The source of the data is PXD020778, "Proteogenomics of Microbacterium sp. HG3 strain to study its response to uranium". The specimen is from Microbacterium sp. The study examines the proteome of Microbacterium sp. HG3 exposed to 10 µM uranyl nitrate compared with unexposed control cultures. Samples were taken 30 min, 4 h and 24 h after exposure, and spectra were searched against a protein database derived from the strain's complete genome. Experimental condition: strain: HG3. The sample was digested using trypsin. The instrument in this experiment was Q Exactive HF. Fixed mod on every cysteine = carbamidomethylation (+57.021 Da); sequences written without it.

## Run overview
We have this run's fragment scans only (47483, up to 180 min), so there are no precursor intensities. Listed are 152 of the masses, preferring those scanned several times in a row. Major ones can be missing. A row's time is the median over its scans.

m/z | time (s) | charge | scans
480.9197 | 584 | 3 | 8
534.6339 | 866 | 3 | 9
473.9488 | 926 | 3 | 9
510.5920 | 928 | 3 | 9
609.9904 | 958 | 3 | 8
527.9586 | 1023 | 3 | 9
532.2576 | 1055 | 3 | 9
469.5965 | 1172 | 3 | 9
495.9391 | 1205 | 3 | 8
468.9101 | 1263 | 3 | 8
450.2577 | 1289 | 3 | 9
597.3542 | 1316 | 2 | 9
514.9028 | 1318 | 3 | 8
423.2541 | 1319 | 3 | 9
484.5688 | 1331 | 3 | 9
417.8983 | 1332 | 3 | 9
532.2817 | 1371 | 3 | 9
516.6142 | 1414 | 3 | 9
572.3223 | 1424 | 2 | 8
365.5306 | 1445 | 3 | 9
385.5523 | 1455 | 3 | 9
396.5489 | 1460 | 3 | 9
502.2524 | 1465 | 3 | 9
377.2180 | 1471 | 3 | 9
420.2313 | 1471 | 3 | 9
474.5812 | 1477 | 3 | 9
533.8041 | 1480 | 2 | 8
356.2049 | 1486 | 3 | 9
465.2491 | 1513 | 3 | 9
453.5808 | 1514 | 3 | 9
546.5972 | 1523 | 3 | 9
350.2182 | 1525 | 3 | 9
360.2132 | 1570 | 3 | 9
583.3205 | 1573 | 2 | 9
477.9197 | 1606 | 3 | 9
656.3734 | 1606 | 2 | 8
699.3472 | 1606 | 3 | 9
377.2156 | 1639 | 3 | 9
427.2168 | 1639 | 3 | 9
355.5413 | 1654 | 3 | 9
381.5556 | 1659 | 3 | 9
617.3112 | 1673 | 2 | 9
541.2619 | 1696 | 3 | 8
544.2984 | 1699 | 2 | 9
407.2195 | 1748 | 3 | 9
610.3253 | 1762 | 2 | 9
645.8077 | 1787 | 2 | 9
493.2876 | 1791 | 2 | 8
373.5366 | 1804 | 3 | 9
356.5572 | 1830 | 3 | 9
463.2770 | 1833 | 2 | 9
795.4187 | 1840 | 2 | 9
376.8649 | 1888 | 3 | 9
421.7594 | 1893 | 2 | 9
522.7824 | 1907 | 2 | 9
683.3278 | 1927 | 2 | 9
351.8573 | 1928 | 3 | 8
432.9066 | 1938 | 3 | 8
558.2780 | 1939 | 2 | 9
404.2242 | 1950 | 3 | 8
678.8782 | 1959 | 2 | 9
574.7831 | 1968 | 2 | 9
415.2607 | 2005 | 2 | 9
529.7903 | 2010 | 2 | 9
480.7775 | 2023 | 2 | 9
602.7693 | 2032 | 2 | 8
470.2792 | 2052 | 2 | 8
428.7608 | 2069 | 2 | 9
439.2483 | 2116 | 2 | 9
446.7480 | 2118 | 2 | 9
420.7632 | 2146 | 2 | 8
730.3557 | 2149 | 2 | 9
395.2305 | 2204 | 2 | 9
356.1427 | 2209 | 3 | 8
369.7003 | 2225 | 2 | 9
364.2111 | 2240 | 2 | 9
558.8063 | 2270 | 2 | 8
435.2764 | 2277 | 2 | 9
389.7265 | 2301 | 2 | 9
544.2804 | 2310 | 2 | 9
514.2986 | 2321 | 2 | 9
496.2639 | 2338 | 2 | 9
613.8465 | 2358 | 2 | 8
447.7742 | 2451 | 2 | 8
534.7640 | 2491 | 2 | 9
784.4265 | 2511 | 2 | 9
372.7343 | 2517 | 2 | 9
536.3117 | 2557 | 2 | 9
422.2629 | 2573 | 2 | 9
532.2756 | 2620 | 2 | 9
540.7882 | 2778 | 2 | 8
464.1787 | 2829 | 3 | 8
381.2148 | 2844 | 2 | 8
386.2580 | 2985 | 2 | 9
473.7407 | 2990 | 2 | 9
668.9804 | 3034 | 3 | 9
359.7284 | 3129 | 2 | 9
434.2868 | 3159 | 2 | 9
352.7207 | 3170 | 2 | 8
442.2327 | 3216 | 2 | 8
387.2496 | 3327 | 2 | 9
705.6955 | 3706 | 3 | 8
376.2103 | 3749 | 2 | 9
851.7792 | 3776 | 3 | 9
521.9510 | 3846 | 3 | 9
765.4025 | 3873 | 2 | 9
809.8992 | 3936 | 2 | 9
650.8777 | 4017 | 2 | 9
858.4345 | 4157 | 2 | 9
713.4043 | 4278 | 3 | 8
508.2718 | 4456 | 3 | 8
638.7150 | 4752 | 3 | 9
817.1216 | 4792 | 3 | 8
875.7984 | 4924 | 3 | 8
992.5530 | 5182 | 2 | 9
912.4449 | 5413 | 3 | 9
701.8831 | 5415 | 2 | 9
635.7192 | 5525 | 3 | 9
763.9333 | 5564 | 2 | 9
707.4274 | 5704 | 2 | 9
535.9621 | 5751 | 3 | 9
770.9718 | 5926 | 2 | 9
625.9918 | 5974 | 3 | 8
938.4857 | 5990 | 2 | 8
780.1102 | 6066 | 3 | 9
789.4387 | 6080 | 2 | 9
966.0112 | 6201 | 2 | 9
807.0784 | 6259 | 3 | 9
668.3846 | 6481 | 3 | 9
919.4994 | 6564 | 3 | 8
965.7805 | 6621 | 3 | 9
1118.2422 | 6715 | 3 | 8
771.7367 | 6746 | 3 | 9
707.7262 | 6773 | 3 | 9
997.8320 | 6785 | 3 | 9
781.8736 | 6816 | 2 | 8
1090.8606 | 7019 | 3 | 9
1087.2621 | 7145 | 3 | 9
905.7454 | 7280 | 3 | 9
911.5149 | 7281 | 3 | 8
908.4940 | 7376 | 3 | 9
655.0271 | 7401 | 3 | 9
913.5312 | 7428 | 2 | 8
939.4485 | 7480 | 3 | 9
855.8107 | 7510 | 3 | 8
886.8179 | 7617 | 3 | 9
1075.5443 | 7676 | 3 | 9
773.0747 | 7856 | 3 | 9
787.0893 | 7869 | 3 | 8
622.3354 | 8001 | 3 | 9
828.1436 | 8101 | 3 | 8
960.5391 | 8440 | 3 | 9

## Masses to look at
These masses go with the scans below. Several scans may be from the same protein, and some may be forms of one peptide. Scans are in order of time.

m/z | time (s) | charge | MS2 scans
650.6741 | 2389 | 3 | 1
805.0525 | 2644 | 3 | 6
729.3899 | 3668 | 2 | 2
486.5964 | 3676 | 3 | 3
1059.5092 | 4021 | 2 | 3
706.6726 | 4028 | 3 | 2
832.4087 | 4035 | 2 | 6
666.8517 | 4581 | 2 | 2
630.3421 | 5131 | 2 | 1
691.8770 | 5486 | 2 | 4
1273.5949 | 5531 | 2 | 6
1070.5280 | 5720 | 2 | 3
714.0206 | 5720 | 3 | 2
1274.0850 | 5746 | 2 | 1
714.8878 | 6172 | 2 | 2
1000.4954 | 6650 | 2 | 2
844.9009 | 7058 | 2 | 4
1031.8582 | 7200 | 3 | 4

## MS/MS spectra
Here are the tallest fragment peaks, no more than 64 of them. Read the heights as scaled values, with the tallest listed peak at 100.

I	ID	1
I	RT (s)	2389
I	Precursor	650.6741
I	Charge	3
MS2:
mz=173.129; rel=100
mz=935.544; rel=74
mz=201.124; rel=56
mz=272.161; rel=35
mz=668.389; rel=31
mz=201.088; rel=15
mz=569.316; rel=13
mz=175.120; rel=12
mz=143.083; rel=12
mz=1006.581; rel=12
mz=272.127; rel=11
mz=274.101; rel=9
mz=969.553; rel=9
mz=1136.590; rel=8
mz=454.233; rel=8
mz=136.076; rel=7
Identified fragments: 175.12 y1 +R, 569.32 y5, 668.39 y6 +V, 935.54 y9 +PAV, 1006.58 y10 +A, 201.12 b2 +SI, 272.16 b3 +A, 454.23 b5-H2O, 173.13 a2, 143.08 int(AA), 201.09 int(AE), 272.13 int(AAE)
Peptide candidates: {"SIAAEAGAGSEAPAVVAVSHR": 0.90}

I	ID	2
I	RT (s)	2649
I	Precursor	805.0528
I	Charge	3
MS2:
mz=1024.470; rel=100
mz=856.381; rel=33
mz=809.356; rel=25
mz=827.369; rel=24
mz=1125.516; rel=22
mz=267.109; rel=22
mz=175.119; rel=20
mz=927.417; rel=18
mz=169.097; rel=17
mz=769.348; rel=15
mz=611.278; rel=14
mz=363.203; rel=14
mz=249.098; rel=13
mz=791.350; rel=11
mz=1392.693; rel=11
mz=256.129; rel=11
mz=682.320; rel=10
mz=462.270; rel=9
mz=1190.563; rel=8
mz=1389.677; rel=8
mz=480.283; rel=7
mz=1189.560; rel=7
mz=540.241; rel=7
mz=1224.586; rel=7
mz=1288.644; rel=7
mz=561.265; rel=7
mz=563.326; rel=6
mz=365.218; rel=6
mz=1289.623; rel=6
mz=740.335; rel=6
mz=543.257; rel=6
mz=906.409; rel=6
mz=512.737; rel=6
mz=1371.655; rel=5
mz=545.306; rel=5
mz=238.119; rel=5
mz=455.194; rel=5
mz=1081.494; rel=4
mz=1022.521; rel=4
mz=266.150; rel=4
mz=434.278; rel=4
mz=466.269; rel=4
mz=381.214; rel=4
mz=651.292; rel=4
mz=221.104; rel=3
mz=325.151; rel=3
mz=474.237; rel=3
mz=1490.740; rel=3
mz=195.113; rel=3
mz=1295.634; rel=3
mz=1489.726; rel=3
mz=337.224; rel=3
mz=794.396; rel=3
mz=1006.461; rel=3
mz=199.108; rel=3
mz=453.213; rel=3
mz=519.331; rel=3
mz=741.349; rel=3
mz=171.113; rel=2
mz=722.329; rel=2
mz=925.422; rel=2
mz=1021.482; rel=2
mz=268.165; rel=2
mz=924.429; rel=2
Identified fragments: 175.12 y1 +R, 453.21 y3 +YD, 540.24 y4 +S, 611.28 y5 +A, 682.32 y6 +A, 769.35 y7 +S, 856.38 y8 +S, 927.42 y9 +A, 1024.47 y10 +P, 512.74 y10++, 1125.52 y11 +T, 1224.59 y12 +V, 1295.63 y13 +A, 1489.73 y15 +PP, 267.11 b2 +EH, 740.34 b7, 827.37 b8 +S, 924.43 b9 +P, 1021.48 b10 +P, 1189.56 b12 +PA, 1288.64 b13 +V, 1389.68 b14 +T, 1006.46 y10-H2O, 249.10 b2-H2O, 651.29 b6-H2O, 722.33 b7-H2O, 809.36 b8-H2O, 906.41 b9-H2O, 1371.66 b14-H2O, 169.10 int(PA), 171.11 int(AV), 195.11 int(PP), 199.11 int(TP), 238.12 int(PGT-H2O), 256.13 int(PGT), 266.15 int(PPA), 268.17 int(PAV), 363.20 int(PPPA), 365.22 int(PPAV), 462.27 int(PPPAV), 466.27 int(PPAVT), 474.24 int(PGTFA), 561.27 int(PGTFAS), 1190.56 b12 M+1, 1490.74 y15 M+1
Peptide candidates: {"EHPGTFASPPPAVTPASSAASYDR": 0.99}

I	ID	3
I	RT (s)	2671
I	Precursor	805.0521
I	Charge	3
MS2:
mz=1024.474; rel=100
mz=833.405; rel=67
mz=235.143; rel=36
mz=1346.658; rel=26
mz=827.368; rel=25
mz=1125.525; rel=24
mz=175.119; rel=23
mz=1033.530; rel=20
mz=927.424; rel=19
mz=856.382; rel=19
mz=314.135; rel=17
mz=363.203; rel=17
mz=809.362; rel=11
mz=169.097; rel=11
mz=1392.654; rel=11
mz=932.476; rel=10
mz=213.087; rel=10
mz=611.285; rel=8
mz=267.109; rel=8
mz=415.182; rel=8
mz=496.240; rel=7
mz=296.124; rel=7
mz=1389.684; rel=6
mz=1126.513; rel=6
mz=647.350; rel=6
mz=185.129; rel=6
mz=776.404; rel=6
Same precursor as scan 2 and at about the same time. Recurring here: scan 2's b8, b14, y1, y5, y8, y9, y10 and y11.
Identified fragments: 175.12 y1 +R, 611.29 y5, 856.38 y8 +SSA, 927.42 y9 +A, 1024.47 y10 +P, 1125.53 y11 +T, 1392.65 y14 +PAV, 267.11 b2 +EH, 827.37 b8, 1389.68 b14, 809.36 b8-H2O, 169.10 int(PA), 363.20 int(PPPA)
Peptide candidates: {"EHPGTFASPPPAVTPASSAASYDR": 0.90}

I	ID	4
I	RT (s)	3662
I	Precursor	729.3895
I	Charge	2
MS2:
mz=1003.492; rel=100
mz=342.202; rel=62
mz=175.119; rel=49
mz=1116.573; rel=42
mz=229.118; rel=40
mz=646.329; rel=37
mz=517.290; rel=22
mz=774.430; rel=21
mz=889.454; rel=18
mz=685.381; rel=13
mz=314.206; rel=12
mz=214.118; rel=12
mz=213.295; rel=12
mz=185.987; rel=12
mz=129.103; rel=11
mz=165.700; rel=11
Identified fragments: 175.12 y1 +R, 517.29 y4 +GVW, 646.33 y5 +E, 774.43 y6 +K, 889.45 y7 +D, 1003.49 y8 +N, 1116.57 y9 +L, 229.12 b2 +LD, 342.20 b3 +I, 314.21 a3
Peptide candidates: {"LDILNDKEGVWR": 0.99}
From: Succinate dehydrogenase iron-sulfur subunit (NMQ05_06185, A0ACD4B9V7, Microbacterium maritypicum)

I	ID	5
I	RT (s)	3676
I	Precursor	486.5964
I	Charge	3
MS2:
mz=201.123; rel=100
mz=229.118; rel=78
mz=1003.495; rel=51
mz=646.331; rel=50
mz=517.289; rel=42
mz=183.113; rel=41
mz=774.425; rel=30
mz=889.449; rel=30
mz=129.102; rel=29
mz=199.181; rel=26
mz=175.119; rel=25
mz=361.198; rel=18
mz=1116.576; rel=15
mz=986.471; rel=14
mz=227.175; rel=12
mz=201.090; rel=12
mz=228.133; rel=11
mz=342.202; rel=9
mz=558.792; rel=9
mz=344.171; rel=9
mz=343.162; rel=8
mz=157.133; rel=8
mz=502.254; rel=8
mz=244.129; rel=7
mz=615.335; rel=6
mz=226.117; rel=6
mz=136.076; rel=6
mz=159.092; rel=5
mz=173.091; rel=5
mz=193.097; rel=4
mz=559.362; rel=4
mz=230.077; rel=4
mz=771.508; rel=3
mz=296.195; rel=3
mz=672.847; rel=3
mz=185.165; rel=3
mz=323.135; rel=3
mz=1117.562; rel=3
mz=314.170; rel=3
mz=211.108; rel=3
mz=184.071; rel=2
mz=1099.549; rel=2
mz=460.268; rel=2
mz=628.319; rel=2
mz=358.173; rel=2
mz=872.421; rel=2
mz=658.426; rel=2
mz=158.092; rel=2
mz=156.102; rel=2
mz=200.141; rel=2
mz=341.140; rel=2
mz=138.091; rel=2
The same neutral mass as scan 4, in a different charge state and at about the same time. Recurring here: that scan's b3, y1, y4, y5, y6, y7, y8 and y9.
Identified fragments: 175.12 y1 +R, 361.20 y2 +W, 460.27 y3 +V, 517.29 y4 +G, 646.33 y5 +E, 774.43 y6 +K, 889.45 y7 +D, 1003.50 y8 +N, 502.25 y8++, 1116.58 y9 +L, 558.79 y9++, 615.34 y10++ +I, 672.85 y11++ +D, 229.12 b2 +LD, 342.20 b3 +I, 158.09 y1-NH3, 344.17 y2-NH3, 628.32 y5-H2O, 872.42 y7-NH3, 986.47 y8-NH3, 1099.55 y9-NH3, 211.11 b2-H2O, 201.12 a2, 199.18 int(IL-CO), 200.14 int(LN-CO), 227.18 int(IL), 228.13 int(LN), 230.08 int(ND), 244.13 int(DK), 343.16 int(LND), 358.17 int(NDK), 159.09 immonium W
Peptide candidates: {"LDILNDKEGVWR": 0.99}
From: Succinate dehydrogenase iron-sulfur subunit (NMQ05_06185, A0ACD4B9V7, Microbacterium maritypicum)

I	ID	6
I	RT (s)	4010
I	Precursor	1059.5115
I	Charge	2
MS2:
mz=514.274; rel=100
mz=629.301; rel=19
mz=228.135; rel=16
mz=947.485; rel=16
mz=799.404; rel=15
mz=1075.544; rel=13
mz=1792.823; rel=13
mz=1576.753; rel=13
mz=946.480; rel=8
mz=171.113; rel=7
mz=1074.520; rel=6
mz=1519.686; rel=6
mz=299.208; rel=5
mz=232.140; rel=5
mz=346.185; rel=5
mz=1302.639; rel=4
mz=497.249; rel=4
Identified fragments: 232.14 y2 +GR, 346.19 y3 +N, 514.27 y5 +PA, 629.30 y6 +D, 799.40 y8 +AV, 946.48 y9 +F, 1074.52 y10 +Q, 171.11 b2 +AV, 228.14 b3 +G, 497.25 y5-NH3
Peptide candidates: {"AVGVDTGGCNIQFAVDPANGR": 0.90}

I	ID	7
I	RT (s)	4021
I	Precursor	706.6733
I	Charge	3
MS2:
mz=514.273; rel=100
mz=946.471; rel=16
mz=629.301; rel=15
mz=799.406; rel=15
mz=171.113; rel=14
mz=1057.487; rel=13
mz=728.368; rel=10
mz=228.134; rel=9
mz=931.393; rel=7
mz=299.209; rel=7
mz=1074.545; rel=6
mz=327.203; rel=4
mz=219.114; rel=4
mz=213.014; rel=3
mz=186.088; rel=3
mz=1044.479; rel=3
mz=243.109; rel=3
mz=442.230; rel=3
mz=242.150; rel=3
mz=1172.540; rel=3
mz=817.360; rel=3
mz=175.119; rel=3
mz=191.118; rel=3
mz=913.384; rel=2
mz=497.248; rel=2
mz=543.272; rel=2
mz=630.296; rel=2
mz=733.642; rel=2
Same neutral mass as scan 6, in a different charge state and at about the same time. The peaks in common include scan 6's b2, b3, y5, y6, y8 and y9.
Identified fragments: 175.12 y1 +R, 514.27 y5, 629.30 y6 +D, 728.37 y7 +V, 799.41 y8 +A, 946.47 y9 +F, 171.11 b2 +AV, 228.13 b3 +G, 327.20 b4 +V, 442.23 b5 +D, 543.27 b6 +T, 931.39 b10, 1044.48 b11 +I, 1172.54 b12 +Q, 497.25 y5-NH3, 913.38 b10-H2O, 299.21 a4, 186.09 int(AN), 191.12 int(FA-CO), 219.11 int(FA), 242.15 int(IQ), 243.11 int(ANG)
Peptide candidates: {"AVGVDTGGCNIQFAVDPANGR": 0.99}

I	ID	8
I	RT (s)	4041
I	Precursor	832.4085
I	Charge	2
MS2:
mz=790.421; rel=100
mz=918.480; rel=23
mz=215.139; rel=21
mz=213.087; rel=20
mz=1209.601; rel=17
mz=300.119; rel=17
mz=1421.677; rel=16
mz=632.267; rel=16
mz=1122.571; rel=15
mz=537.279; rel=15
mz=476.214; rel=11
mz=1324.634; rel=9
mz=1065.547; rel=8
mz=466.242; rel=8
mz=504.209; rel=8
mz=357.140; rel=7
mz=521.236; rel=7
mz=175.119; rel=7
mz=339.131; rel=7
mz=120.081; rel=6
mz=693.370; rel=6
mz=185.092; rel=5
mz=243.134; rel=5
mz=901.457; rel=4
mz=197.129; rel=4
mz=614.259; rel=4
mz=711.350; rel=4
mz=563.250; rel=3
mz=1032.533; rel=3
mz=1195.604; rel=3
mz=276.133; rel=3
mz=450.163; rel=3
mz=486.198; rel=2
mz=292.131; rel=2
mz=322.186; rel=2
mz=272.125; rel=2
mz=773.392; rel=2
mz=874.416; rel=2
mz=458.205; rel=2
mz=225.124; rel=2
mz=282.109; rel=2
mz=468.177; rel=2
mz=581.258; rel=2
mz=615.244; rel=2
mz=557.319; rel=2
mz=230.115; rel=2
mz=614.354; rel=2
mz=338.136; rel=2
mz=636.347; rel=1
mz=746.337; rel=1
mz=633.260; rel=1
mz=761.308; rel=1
Identified fragments: 175.12 y1 +R, 322.19 y2 +F, 466.24 y4 +GS, 537.28 y5 +A, 636.35 y6 +V, 693.37 y7 +G, 790.42 y8 +P, 918.48 y9 +Q, 1065.55 y10 +F, 1122.57 y11 +G, 1209.60 y12 +S, 1324.63 y13 +D, 1421.68 y14 +P, 711.35 y14++, 243.13 b2 +EL, 746.34 b7, 773.39 y8-NH3, 901.46 y9-NH3, 225.12 b2-H2O, 581.26 b6-H2O, 215.14 a2, 185.09 int(PD-CO), 213.09 int(PD), 276.13 int(FQ), 282.11 int(PDS-H2O), 292.13 int(SGF), 300.12 int(PDS), 357.14 int(PDSG), 504.21 int(PDSGF), 632.27 int(PDSGFQ), 120.08 immonium F
Peptide candidates: {"ELPDSGFQPGVAGSFR": 0.99}

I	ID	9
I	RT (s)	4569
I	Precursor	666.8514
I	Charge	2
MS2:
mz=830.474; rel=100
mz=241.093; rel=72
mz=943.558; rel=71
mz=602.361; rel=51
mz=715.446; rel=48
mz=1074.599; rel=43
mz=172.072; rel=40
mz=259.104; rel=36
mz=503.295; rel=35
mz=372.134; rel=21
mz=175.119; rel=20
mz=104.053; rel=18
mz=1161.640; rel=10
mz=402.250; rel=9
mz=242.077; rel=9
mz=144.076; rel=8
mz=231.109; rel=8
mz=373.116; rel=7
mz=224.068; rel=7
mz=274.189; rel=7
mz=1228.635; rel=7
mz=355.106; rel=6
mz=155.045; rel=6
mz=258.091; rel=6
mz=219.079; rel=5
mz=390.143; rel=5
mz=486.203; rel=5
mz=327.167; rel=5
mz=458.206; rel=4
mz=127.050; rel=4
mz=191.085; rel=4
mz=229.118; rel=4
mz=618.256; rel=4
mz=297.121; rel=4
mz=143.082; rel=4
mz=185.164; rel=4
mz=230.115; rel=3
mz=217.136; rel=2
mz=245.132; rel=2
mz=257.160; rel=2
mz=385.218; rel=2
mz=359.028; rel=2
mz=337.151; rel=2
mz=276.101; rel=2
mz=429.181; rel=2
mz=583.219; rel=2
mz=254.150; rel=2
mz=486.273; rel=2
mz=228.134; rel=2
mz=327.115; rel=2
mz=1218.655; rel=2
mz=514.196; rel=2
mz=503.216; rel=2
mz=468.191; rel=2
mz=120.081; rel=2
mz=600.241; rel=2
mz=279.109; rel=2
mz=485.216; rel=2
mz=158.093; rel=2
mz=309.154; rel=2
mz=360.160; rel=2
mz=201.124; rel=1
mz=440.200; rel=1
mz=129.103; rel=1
Identified fragments: 175.12 y1 +R, 274.19 y2 +V, 402.25 y3 +Q, 503.30 y4 +T, 602.36 y5 +V, 715.45 y6 +I, 830.47 y7 +D, 943.56 y8 +L, 1074.60 y9 +M, 1161.64 y10 +S, 1218.66 y11 +G, 172.07 b2 +NG, 259.10 b3 +S, 390.14 b4 +M, 618.26 b6 +LD, 158.09 y1-NH3, 257.16 y2-NH3, 385.22 y3-NH3, 486.27 y4-NH3, 155.05 b2-NH3, 241.09 b3-H2O, 242.08 b3-NH3, 372.13 b4-H2O, 373.12 b4-NH3, 485.22 b5-H2O, 486.20 b5-NH3, 600.24 b6-H2O, 144.08 a2, 231.11 a3, 191.09 int(SM-CO), 201.12 int(VT), 217.14 int(ML-CO), 219.08 int(SM), 228.13 int(QV), 229.12 int(LD), 230.12 int(TQ), 245.13 int(ML), 258.09 int(GSM-H2O), 276.10 int(GSM), 360.16 int(MLD), 104.05 immonium M
Peptide candidates: {"NGSMLDIVTQVR": 0.99}
From: Probable malate:quinone oxidoreductase (mqo, A0A4Y4B1B1, Microbacterium maritypicum)

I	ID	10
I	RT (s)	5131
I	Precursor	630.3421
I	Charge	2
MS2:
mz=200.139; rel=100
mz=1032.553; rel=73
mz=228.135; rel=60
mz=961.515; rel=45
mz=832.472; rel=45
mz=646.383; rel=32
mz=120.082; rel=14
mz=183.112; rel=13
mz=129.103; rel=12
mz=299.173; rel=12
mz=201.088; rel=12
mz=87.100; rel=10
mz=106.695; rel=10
Identified fragments: 832.47 y7, 961.52 y8 +E, 1032.55 y9 +A, 228.14 b2 +NL, 299.17 b3 +A, 200.14 a2, 201.09 int(AE)
Peptide candidates: {"NLAEWASTIVR": 0.90}

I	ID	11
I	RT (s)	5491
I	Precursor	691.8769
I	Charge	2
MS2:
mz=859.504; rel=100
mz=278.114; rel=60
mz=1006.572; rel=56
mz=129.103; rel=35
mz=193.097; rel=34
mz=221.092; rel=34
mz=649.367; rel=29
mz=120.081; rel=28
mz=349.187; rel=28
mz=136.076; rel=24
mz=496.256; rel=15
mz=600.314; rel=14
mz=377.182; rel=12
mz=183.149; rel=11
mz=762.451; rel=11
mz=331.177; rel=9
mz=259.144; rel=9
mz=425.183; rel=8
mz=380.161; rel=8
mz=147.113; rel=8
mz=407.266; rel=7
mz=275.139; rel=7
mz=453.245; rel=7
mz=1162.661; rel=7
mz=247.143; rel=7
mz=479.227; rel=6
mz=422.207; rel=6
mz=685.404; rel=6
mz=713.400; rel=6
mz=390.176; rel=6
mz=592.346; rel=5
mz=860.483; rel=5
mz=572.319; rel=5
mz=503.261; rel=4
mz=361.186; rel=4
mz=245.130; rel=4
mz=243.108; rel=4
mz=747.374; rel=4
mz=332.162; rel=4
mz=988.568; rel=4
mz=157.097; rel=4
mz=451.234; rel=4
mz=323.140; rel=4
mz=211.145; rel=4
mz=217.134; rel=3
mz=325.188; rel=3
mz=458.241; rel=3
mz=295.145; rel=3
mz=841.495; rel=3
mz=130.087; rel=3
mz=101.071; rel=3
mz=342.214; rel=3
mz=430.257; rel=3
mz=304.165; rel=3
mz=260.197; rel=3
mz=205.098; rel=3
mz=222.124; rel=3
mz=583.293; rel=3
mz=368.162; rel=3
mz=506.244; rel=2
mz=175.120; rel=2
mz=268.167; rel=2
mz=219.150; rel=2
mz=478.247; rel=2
Identified fragments: 147.11 y1 +K, 260.20 y2 +L, 407.27 y3 +F, 592.35 y5 +GQ, 649.37 y6 +G, 325.19 y6++, 762.45 y7 +I, 859.50 y8 +P, 430.26 y8++, 1006.57 y9 +F, 1162.66 y11 +GV, 221.09 b2 +GY, 278.11 b3 +G, 377.18 b4 +V, 129.10 y1-H2O, 130.09 y1-NH3, 506.24 b5-H2O, 193.10 a2, 349.19 a4, 157.10 int(GV), 183.15 int(PI-CO), 211.15 int(PI), 217.13 int(FP-CO), 219.15 int(VF-CO), 243.11 int(GGQ), 245.13 int(FP), 247.14 int(VF), 268.17 int(PIG), 304.17 int(GVF), 390.18 int(GGQF), 453.25 int(PIGGQ), 600.31 int(PIGGQF), 101.07 immonium Q, 120.08 immonium F, 136.08 immonium Y
Peptide candidates: {"GYGVFPIGGQFLK": 0.99}
From: Probable malate:quinone oxidoreductase (mqo, A0A4Y4B1B1, Microbacterium maritypicum)

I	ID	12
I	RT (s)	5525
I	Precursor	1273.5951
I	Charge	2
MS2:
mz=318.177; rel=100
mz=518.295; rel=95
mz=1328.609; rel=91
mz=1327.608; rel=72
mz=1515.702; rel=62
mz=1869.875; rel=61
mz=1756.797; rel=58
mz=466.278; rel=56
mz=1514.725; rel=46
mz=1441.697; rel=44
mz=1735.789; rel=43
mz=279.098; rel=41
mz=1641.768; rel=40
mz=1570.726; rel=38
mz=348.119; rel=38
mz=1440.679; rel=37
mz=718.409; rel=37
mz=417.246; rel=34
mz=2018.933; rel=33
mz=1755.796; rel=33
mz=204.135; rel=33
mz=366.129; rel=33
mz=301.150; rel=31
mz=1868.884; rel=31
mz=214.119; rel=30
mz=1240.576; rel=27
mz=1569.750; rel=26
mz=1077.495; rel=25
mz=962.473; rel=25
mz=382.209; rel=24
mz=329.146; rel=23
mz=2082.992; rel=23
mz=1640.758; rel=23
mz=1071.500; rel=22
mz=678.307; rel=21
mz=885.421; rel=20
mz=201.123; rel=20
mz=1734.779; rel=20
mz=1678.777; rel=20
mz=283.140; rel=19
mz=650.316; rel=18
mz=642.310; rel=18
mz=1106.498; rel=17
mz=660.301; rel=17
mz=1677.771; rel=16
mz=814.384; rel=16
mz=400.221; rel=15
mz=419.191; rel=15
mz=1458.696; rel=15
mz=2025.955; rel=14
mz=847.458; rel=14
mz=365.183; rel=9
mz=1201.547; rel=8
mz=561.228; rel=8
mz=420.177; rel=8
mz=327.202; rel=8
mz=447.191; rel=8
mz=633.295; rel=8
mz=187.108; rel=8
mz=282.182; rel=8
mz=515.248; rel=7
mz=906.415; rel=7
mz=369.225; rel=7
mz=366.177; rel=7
Identified fragments: 204.14 y2 +GK, 318.18 y3 +N, 417.25 y4 +V, 518.30 y5 +T, 718.41 y7 +SI, 847.46 y8 +E, 962.47 y9 +D, 1077.50 y10 +D, 1240.58 y11 +Y, 1327.61 y12 +S, 1440.68 y13 +I, 1569.75 y14 +E, 1640.76 y15 +A, 1755.80 y16 +D, 1868.88 y17 +L, 279.10 b2 +YD, 366.13 b3 +S, 678.31 b7, 906.42 b9 +LD, 1106.50 b11 +AE, 187.11 y2-NH3, 301.15 y3-NH3, 400.22 y4-NH3, 348.12 b3-H2O, 447.19 b4-H2O, 561.23 b6-H2O, 660.30 b7-H2O, 650.32 a7, 214.12 int(VN), 327.20 int(GGVL), 1328.61 y12 M+1, 1641.77 y15 M+1, 1756.80 y16 M+1, 1869.88 y17 M+1
Peptide candidates: {"YDSVGGVLDAEISYDDESITVNGK": 0.95, "YDSVGGVLDAEISYDEDSITVNGK": 0.05}
Another precursor seems to contribute: VTVNDPWGYGGSLEWATSCPPPR (2+, m/z 1273.59): 201.12 b2, 369.23 y3, 466.28 y4, 814.38 y7, 885.42 y8, 1071.50 y9, 1677.77 y15

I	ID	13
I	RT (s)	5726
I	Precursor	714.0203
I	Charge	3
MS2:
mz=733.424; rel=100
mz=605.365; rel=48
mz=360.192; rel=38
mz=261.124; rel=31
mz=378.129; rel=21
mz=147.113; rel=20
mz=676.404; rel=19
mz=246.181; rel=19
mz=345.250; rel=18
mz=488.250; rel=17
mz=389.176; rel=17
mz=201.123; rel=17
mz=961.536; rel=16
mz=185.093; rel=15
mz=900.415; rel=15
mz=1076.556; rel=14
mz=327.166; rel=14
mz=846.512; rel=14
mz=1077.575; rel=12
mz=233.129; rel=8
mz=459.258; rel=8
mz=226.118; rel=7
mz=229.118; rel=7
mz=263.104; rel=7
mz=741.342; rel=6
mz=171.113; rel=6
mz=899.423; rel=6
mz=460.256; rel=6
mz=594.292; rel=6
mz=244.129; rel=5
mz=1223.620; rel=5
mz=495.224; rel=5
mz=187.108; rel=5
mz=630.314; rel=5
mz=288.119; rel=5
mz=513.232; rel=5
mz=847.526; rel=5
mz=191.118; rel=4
Identified fragments: 147.11 y1 +K, 246.18 y2 +V, 345.25 y3 +V, 605.37 y5 +PY, 676.40 y6 +A, 733.42 y7 +G, 846.51 y8 +L, 961.54 y9 +D, 1076.56 y10 +D, 1223.62 y11 +F, 244.13 b3 +AAT, 630.31 b7, 226.12 b3-H2O, 327.17 b4-H2O, 513.23 b6-H2O, 741.34 b8-H2O, 171.11 int(LG), 201.12 int(VE-CO), 229.12 int(VE), 233.13 int(PY-CO), 261.12 int(PY), 263.10 int(FD), 288.12 int(TAD), 360.19 int(PYV), 378.13 int(FDD), 459.26 int(PYVV)
Peptide candidates: {"AATTADVESAFDDLGAPYVVK": 0.99}

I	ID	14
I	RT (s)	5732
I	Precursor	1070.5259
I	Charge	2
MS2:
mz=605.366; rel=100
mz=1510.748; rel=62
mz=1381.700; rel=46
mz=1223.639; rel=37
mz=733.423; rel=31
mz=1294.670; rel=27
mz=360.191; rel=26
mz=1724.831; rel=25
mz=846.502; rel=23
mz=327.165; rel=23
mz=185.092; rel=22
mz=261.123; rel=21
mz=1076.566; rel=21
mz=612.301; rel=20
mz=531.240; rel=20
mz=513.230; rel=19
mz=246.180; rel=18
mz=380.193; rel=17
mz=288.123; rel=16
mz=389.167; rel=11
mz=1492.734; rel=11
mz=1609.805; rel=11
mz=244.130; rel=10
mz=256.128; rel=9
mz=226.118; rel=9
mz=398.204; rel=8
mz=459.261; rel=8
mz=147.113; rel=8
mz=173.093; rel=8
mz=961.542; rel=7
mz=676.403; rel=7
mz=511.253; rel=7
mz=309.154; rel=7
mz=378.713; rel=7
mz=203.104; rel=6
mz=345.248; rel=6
Same neutral mass as scan 13, in a different charge state and at about the same time. The peaks in common include that scan's y3, y5, y6, y7, y8, y9, y10 and y11.
Identified fragments: 147.11 y1 +K, 246.18 y2 +V, 345.25 y3 +V, 605.37 y5 +PY, 676.40 y6 +A, 733.42 y7 +G, 846.50 y8 +L, 961.54 y9 +D, 1076.57 y10 +D, 1223.64 y11 +F, 1294.67 y12 +A, 1381.70 y13 +S, 1510.75 y14 +E, 1609.81 y15 +V, 1724.83 y16 +D, 244.13 b3 +AAT, 531.24 b6 +TAD, 1492.73 y14-H2O, 226.12 b3-H2O, 327.17 b4-H2O, 398.20 b5-H2O, 513.23 b6-H2O, 612.30 b7-H2O, 173.09 int(AT), 185.09 int(TT-H2O), 203.10 int(TT), 261.12 int(PY), 360.19 int(PYV), 389.17 int(TTAD), 459.26 int(PYVV)
Peptide candidates: {"AATTADVESAFDDLGAPYVVK": 0.99}

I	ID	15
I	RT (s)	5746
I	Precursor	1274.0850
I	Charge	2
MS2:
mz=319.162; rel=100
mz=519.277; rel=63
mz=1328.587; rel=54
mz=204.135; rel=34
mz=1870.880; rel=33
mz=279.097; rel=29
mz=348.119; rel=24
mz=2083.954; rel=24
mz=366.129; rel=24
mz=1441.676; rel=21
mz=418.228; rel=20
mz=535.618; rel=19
Compared with scan 12, this peptide measures about 0.98 Da heavier. The peaks in common include that scan's b2, b3 and y2. Shifted by that mass: that scan's y3 to 319.16, y4 to 418.23, y5 to 519.28, y12 to 1328.59, y13 to 1441.68.
Identified fragments: 204.14 y2 +GK, 319.16 y3 +N(deam), 418.23 y4 +V, 519.28 y5 +T, 1328.59 y12, 1441.68 y13 +I, 279.10 b2 +YD, 366.13 b3 +S, 348.12 b3-H2O
Peptide candidates: {"YDSVGGVLDAEISYDDESITVN(deam)GK": 0.90}

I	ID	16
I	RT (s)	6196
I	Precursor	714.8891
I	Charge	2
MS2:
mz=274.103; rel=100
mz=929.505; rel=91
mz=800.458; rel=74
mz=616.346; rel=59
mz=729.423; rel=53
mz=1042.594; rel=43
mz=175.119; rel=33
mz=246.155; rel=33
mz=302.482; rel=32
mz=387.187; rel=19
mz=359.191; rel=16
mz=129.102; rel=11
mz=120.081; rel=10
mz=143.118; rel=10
Identified fragments: 175.12 y1 +R, 246.16 y2 +A, 616.35 y6, 729.42 y7 +L, 800.46 y8 +A, 929.51 y9 +E, 1042.59 y10 +L, 274.10 b3 +TGD, 387.19 b4 +L, 359.19 a4
Peptide candidates: {"TGDLLEALGLAEAR": 0.99}

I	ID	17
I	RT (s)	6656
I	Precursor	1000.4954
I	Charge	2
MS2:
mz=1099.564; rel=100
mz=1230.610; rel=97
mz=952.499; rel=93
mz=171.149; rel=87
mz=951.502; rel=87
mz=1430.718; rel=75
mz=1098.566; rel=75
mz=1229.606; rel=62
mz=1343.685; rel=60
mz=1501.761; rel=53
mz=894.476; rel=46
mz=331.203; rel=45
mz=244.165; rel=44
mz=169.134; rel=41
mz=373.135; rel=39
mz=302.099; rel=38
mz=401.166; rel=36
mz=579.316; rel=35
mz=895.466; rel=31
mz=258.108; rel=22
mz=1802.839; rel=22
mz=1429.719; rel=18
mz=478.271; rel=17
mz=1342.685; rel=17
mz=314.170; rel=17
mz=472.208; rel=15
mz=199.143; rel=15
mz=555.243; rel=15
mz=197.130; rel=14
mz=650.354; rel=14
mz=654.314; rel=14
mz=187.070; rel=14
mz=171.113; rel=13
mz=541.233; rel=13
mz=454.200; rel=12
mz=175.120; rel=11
Identified fragments: 244.17 y2 +PK, 331.20 y3 +S, 478.27 y4 +F, 579.32 y5 +T, 650.35 y6 +A, 894.48 y8 +PF, 951.50 y9 +G, 1098.57 y10 +F, 1229.61 y11 +M, 1342.69 y12 +L, 1429.72 y13 +S, 199.14 b2 +VV, 314.17 b3 +D, 171.15 a2, 187.07 int(GE), 258.11 int(GEA), 302.10 int(DGE), 373.14 int(DGEA), 401.17 int(VDGE), 952.50 y9 M+1, 1099.56 y10 M+1
Peptide candidates: {"VVDGEASLMFGPFATFSPK": 0.99}
From: Probable malate:quinone oxidoreductase (mqo, A0A4Y4B1B1, Microbacterium maritypicum)

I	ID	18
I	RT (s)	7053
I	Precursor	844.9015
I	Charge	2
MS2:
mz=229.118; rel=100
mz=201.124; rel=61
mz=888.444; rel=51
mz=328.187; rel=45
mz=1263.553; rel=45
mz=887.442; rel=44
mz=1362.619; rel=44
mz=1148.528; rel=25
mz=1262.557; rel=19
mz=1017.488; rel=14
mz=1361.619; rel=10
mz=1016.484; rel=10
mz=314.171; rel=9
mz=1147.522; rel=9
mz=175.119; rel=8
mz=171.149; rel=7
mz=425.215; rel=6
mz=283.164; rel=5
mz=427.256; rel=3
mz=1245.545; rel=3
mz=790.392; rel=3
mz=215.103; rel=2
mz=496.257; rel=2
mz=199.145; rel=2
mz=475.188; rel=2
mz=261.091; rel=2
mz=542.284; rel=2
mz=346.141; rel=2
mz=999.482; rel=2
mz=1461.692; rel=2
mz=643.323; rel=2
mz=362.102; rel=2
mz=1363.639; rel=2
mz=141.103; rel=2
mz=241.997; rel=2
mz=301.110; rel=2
Identified fragments: 175.12 y1 +R, 425.22 y3 +SY, 643.32 y5 +FA, 790.39 y6 +F, 887.44 y7 +P, 1016.48 y8 +E, 1147.52 y9 +M, 1262.56 y10 +D, 1361.62 y11 +V, 229.12 b2 +DL, 328.19 b3 +V, 427.26 b4 +V, 542.28 b5 +D, 201.12 a2, 171.15 int(VV-CO), 199.15 int(VV), 215.10 int(VD), 261.09 int(ME), 314.17 int(VVD), 346.14 int(VDM), 475.19 int(VDME)
Peptide candidates: {"DLVVDMEPFFASYR": 0.99}
From: Succinate dehydrogenase iron-sulfur subunit (NMQ05_06185, A0ACD4B9V7, Microbacterium maritypicum)

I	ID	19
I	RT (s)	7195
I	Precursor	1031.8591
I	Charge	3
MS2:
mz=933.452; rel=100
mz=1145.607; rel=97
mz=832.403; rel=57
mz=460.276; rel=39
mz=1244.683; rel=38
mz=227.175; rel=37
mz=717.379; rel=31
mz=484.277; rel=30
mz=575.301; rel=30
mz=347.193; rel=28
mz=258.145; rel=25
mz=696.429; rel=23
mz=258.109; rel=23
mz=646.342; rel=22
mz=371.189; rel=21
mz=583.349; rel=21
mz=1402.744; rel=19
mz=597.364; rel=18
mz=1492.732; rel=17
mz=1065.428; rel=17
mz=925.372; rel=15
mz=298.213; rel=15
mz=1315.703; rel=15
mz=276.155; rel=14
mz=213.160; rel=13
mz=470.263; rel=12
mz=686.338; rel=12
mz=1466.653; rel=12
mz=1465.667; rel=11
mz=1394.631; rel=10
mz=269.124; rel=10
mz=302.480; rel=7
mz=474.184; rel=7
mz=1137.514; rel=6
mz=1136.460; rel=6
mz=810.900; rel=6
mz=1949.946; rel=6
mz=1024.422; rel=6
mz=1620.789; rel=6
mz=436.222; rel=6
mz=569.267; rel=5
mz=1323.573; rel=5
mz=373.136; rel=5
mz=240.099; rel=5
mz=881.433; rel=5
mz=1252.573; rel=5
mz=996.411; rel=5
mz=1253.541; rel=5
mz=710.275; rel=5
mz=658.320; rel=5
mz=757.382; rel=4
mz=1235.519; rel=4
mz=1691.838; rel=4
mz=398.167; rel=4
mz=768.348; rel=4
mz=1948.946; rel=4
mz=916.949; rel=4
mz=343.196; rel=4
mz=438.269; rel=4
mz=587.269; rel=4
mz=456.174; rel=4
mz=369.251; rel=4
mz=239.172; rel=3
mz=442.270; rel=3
Identified fragments: 276.16 y2 +EK, 347.19 y3 +A, 460.28 y4 +L, 575.30 y5 +D, 646.34 y6 +A, 717.38 y7 +A, 832.40 y8 +D, 933.45 y9 +T, 1145.61 y11 +LV, 1244.68 y12 +V, 1315.70 y13 +A, 1402.74 y14 +S, 227.18 b2 +LI, 298.21 b3 +A, 369.25 b4 +A, 484.28 b5 +D, 597.36 b6 +L, 696.43 b7 +V, 1492.73 b14, 1620.79 b15 +Q, 810.90 b15++, 1691.84 b16 +A, 1948.95 b19 +SAV, 258.15 y2-H2O, 442.27 y4-H2O, 916.95 b18-NH3++, 213.16 int(LV), 240.10 int(EQ-H2O), 258.11 int(EQ), 373.14 int(DEQ), 1949.95 b19 M+1
Peptide candidates: {"LIAADLVSQAEHDEQASAVLVTDAADLAEK": 0.99}

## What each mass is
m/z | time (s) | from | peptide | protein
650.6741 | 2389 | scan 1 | SIAAEAGAGSEAPAVVAVSHR | -
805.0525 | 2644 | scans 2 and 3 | EHPGTFASPPPAVTPASSAASYDR | -
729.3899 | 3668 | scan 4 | LDILNDKEGVWR | Succinate dehydrogenase iron-sulfur subunit (A0ACD4B9V7)
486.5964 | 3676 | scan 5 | LDILNDKEGVWR | Succinate dehydrogenase iron-sulfur subunit (A0ACD4B9V7)
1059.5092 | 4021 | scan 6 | AVGVDTGGCNIQFAVDPANGR | -
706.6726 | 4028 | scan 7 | AVGVDTGGCNIQFAVDPANGR | -
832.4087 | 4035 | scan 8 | ELPDSGFQPGVAGSFR | -
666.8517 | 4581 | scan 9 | NGSMLDIVTQVR | mqo
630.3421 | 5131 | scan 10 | NLAEWASTIVR | -
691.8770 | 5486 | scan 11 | GYGVFPIGGQFLK | mqo
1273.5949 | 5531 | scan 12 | YDSVGGVLDAEISYDDESITVNGK | -
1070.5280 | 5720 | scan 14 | AATTADVESAFDDLGAPYVVK | -
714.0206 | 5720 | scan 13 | AATTADVESAFDDLGAPYVVK | -
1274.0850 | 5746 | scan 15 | YDSVGGVLDAEISYDDESITVN(deam)GK | -
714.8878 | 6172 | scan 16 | TGDLLEALGLAEAR | -
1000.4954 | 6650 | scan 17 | VVDGEASLMFGPFATFSPK | mqo
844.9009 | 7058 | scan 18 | DLVVDMEPFFASYR | Succinate dehydrogenase iron-sulfur subunit (A0ACD4B9V7)
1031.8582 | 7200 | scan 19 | LIAADLVSQAEHDEQASAVLVTDAADLAEK | -

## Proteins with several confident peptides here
- Scans 4, 5 and 18: 2 peptides of Succinate dehydrogenase iron-sulfur subunit (NMQ05_06185, A0ACD4B9V7, Microbacterium maritypicum). These scans cover residues 120-133 and 211-222 of its 255 residues.
- Scans 9, 11 and 17: 3 peptides of Probable malate:quinone oxidoreductase (mqo, A0A4Y4B1B1, Microbacterium maritypicum). These scans cover residues 258-270, 304-322 and 326-337 of its 490 residues.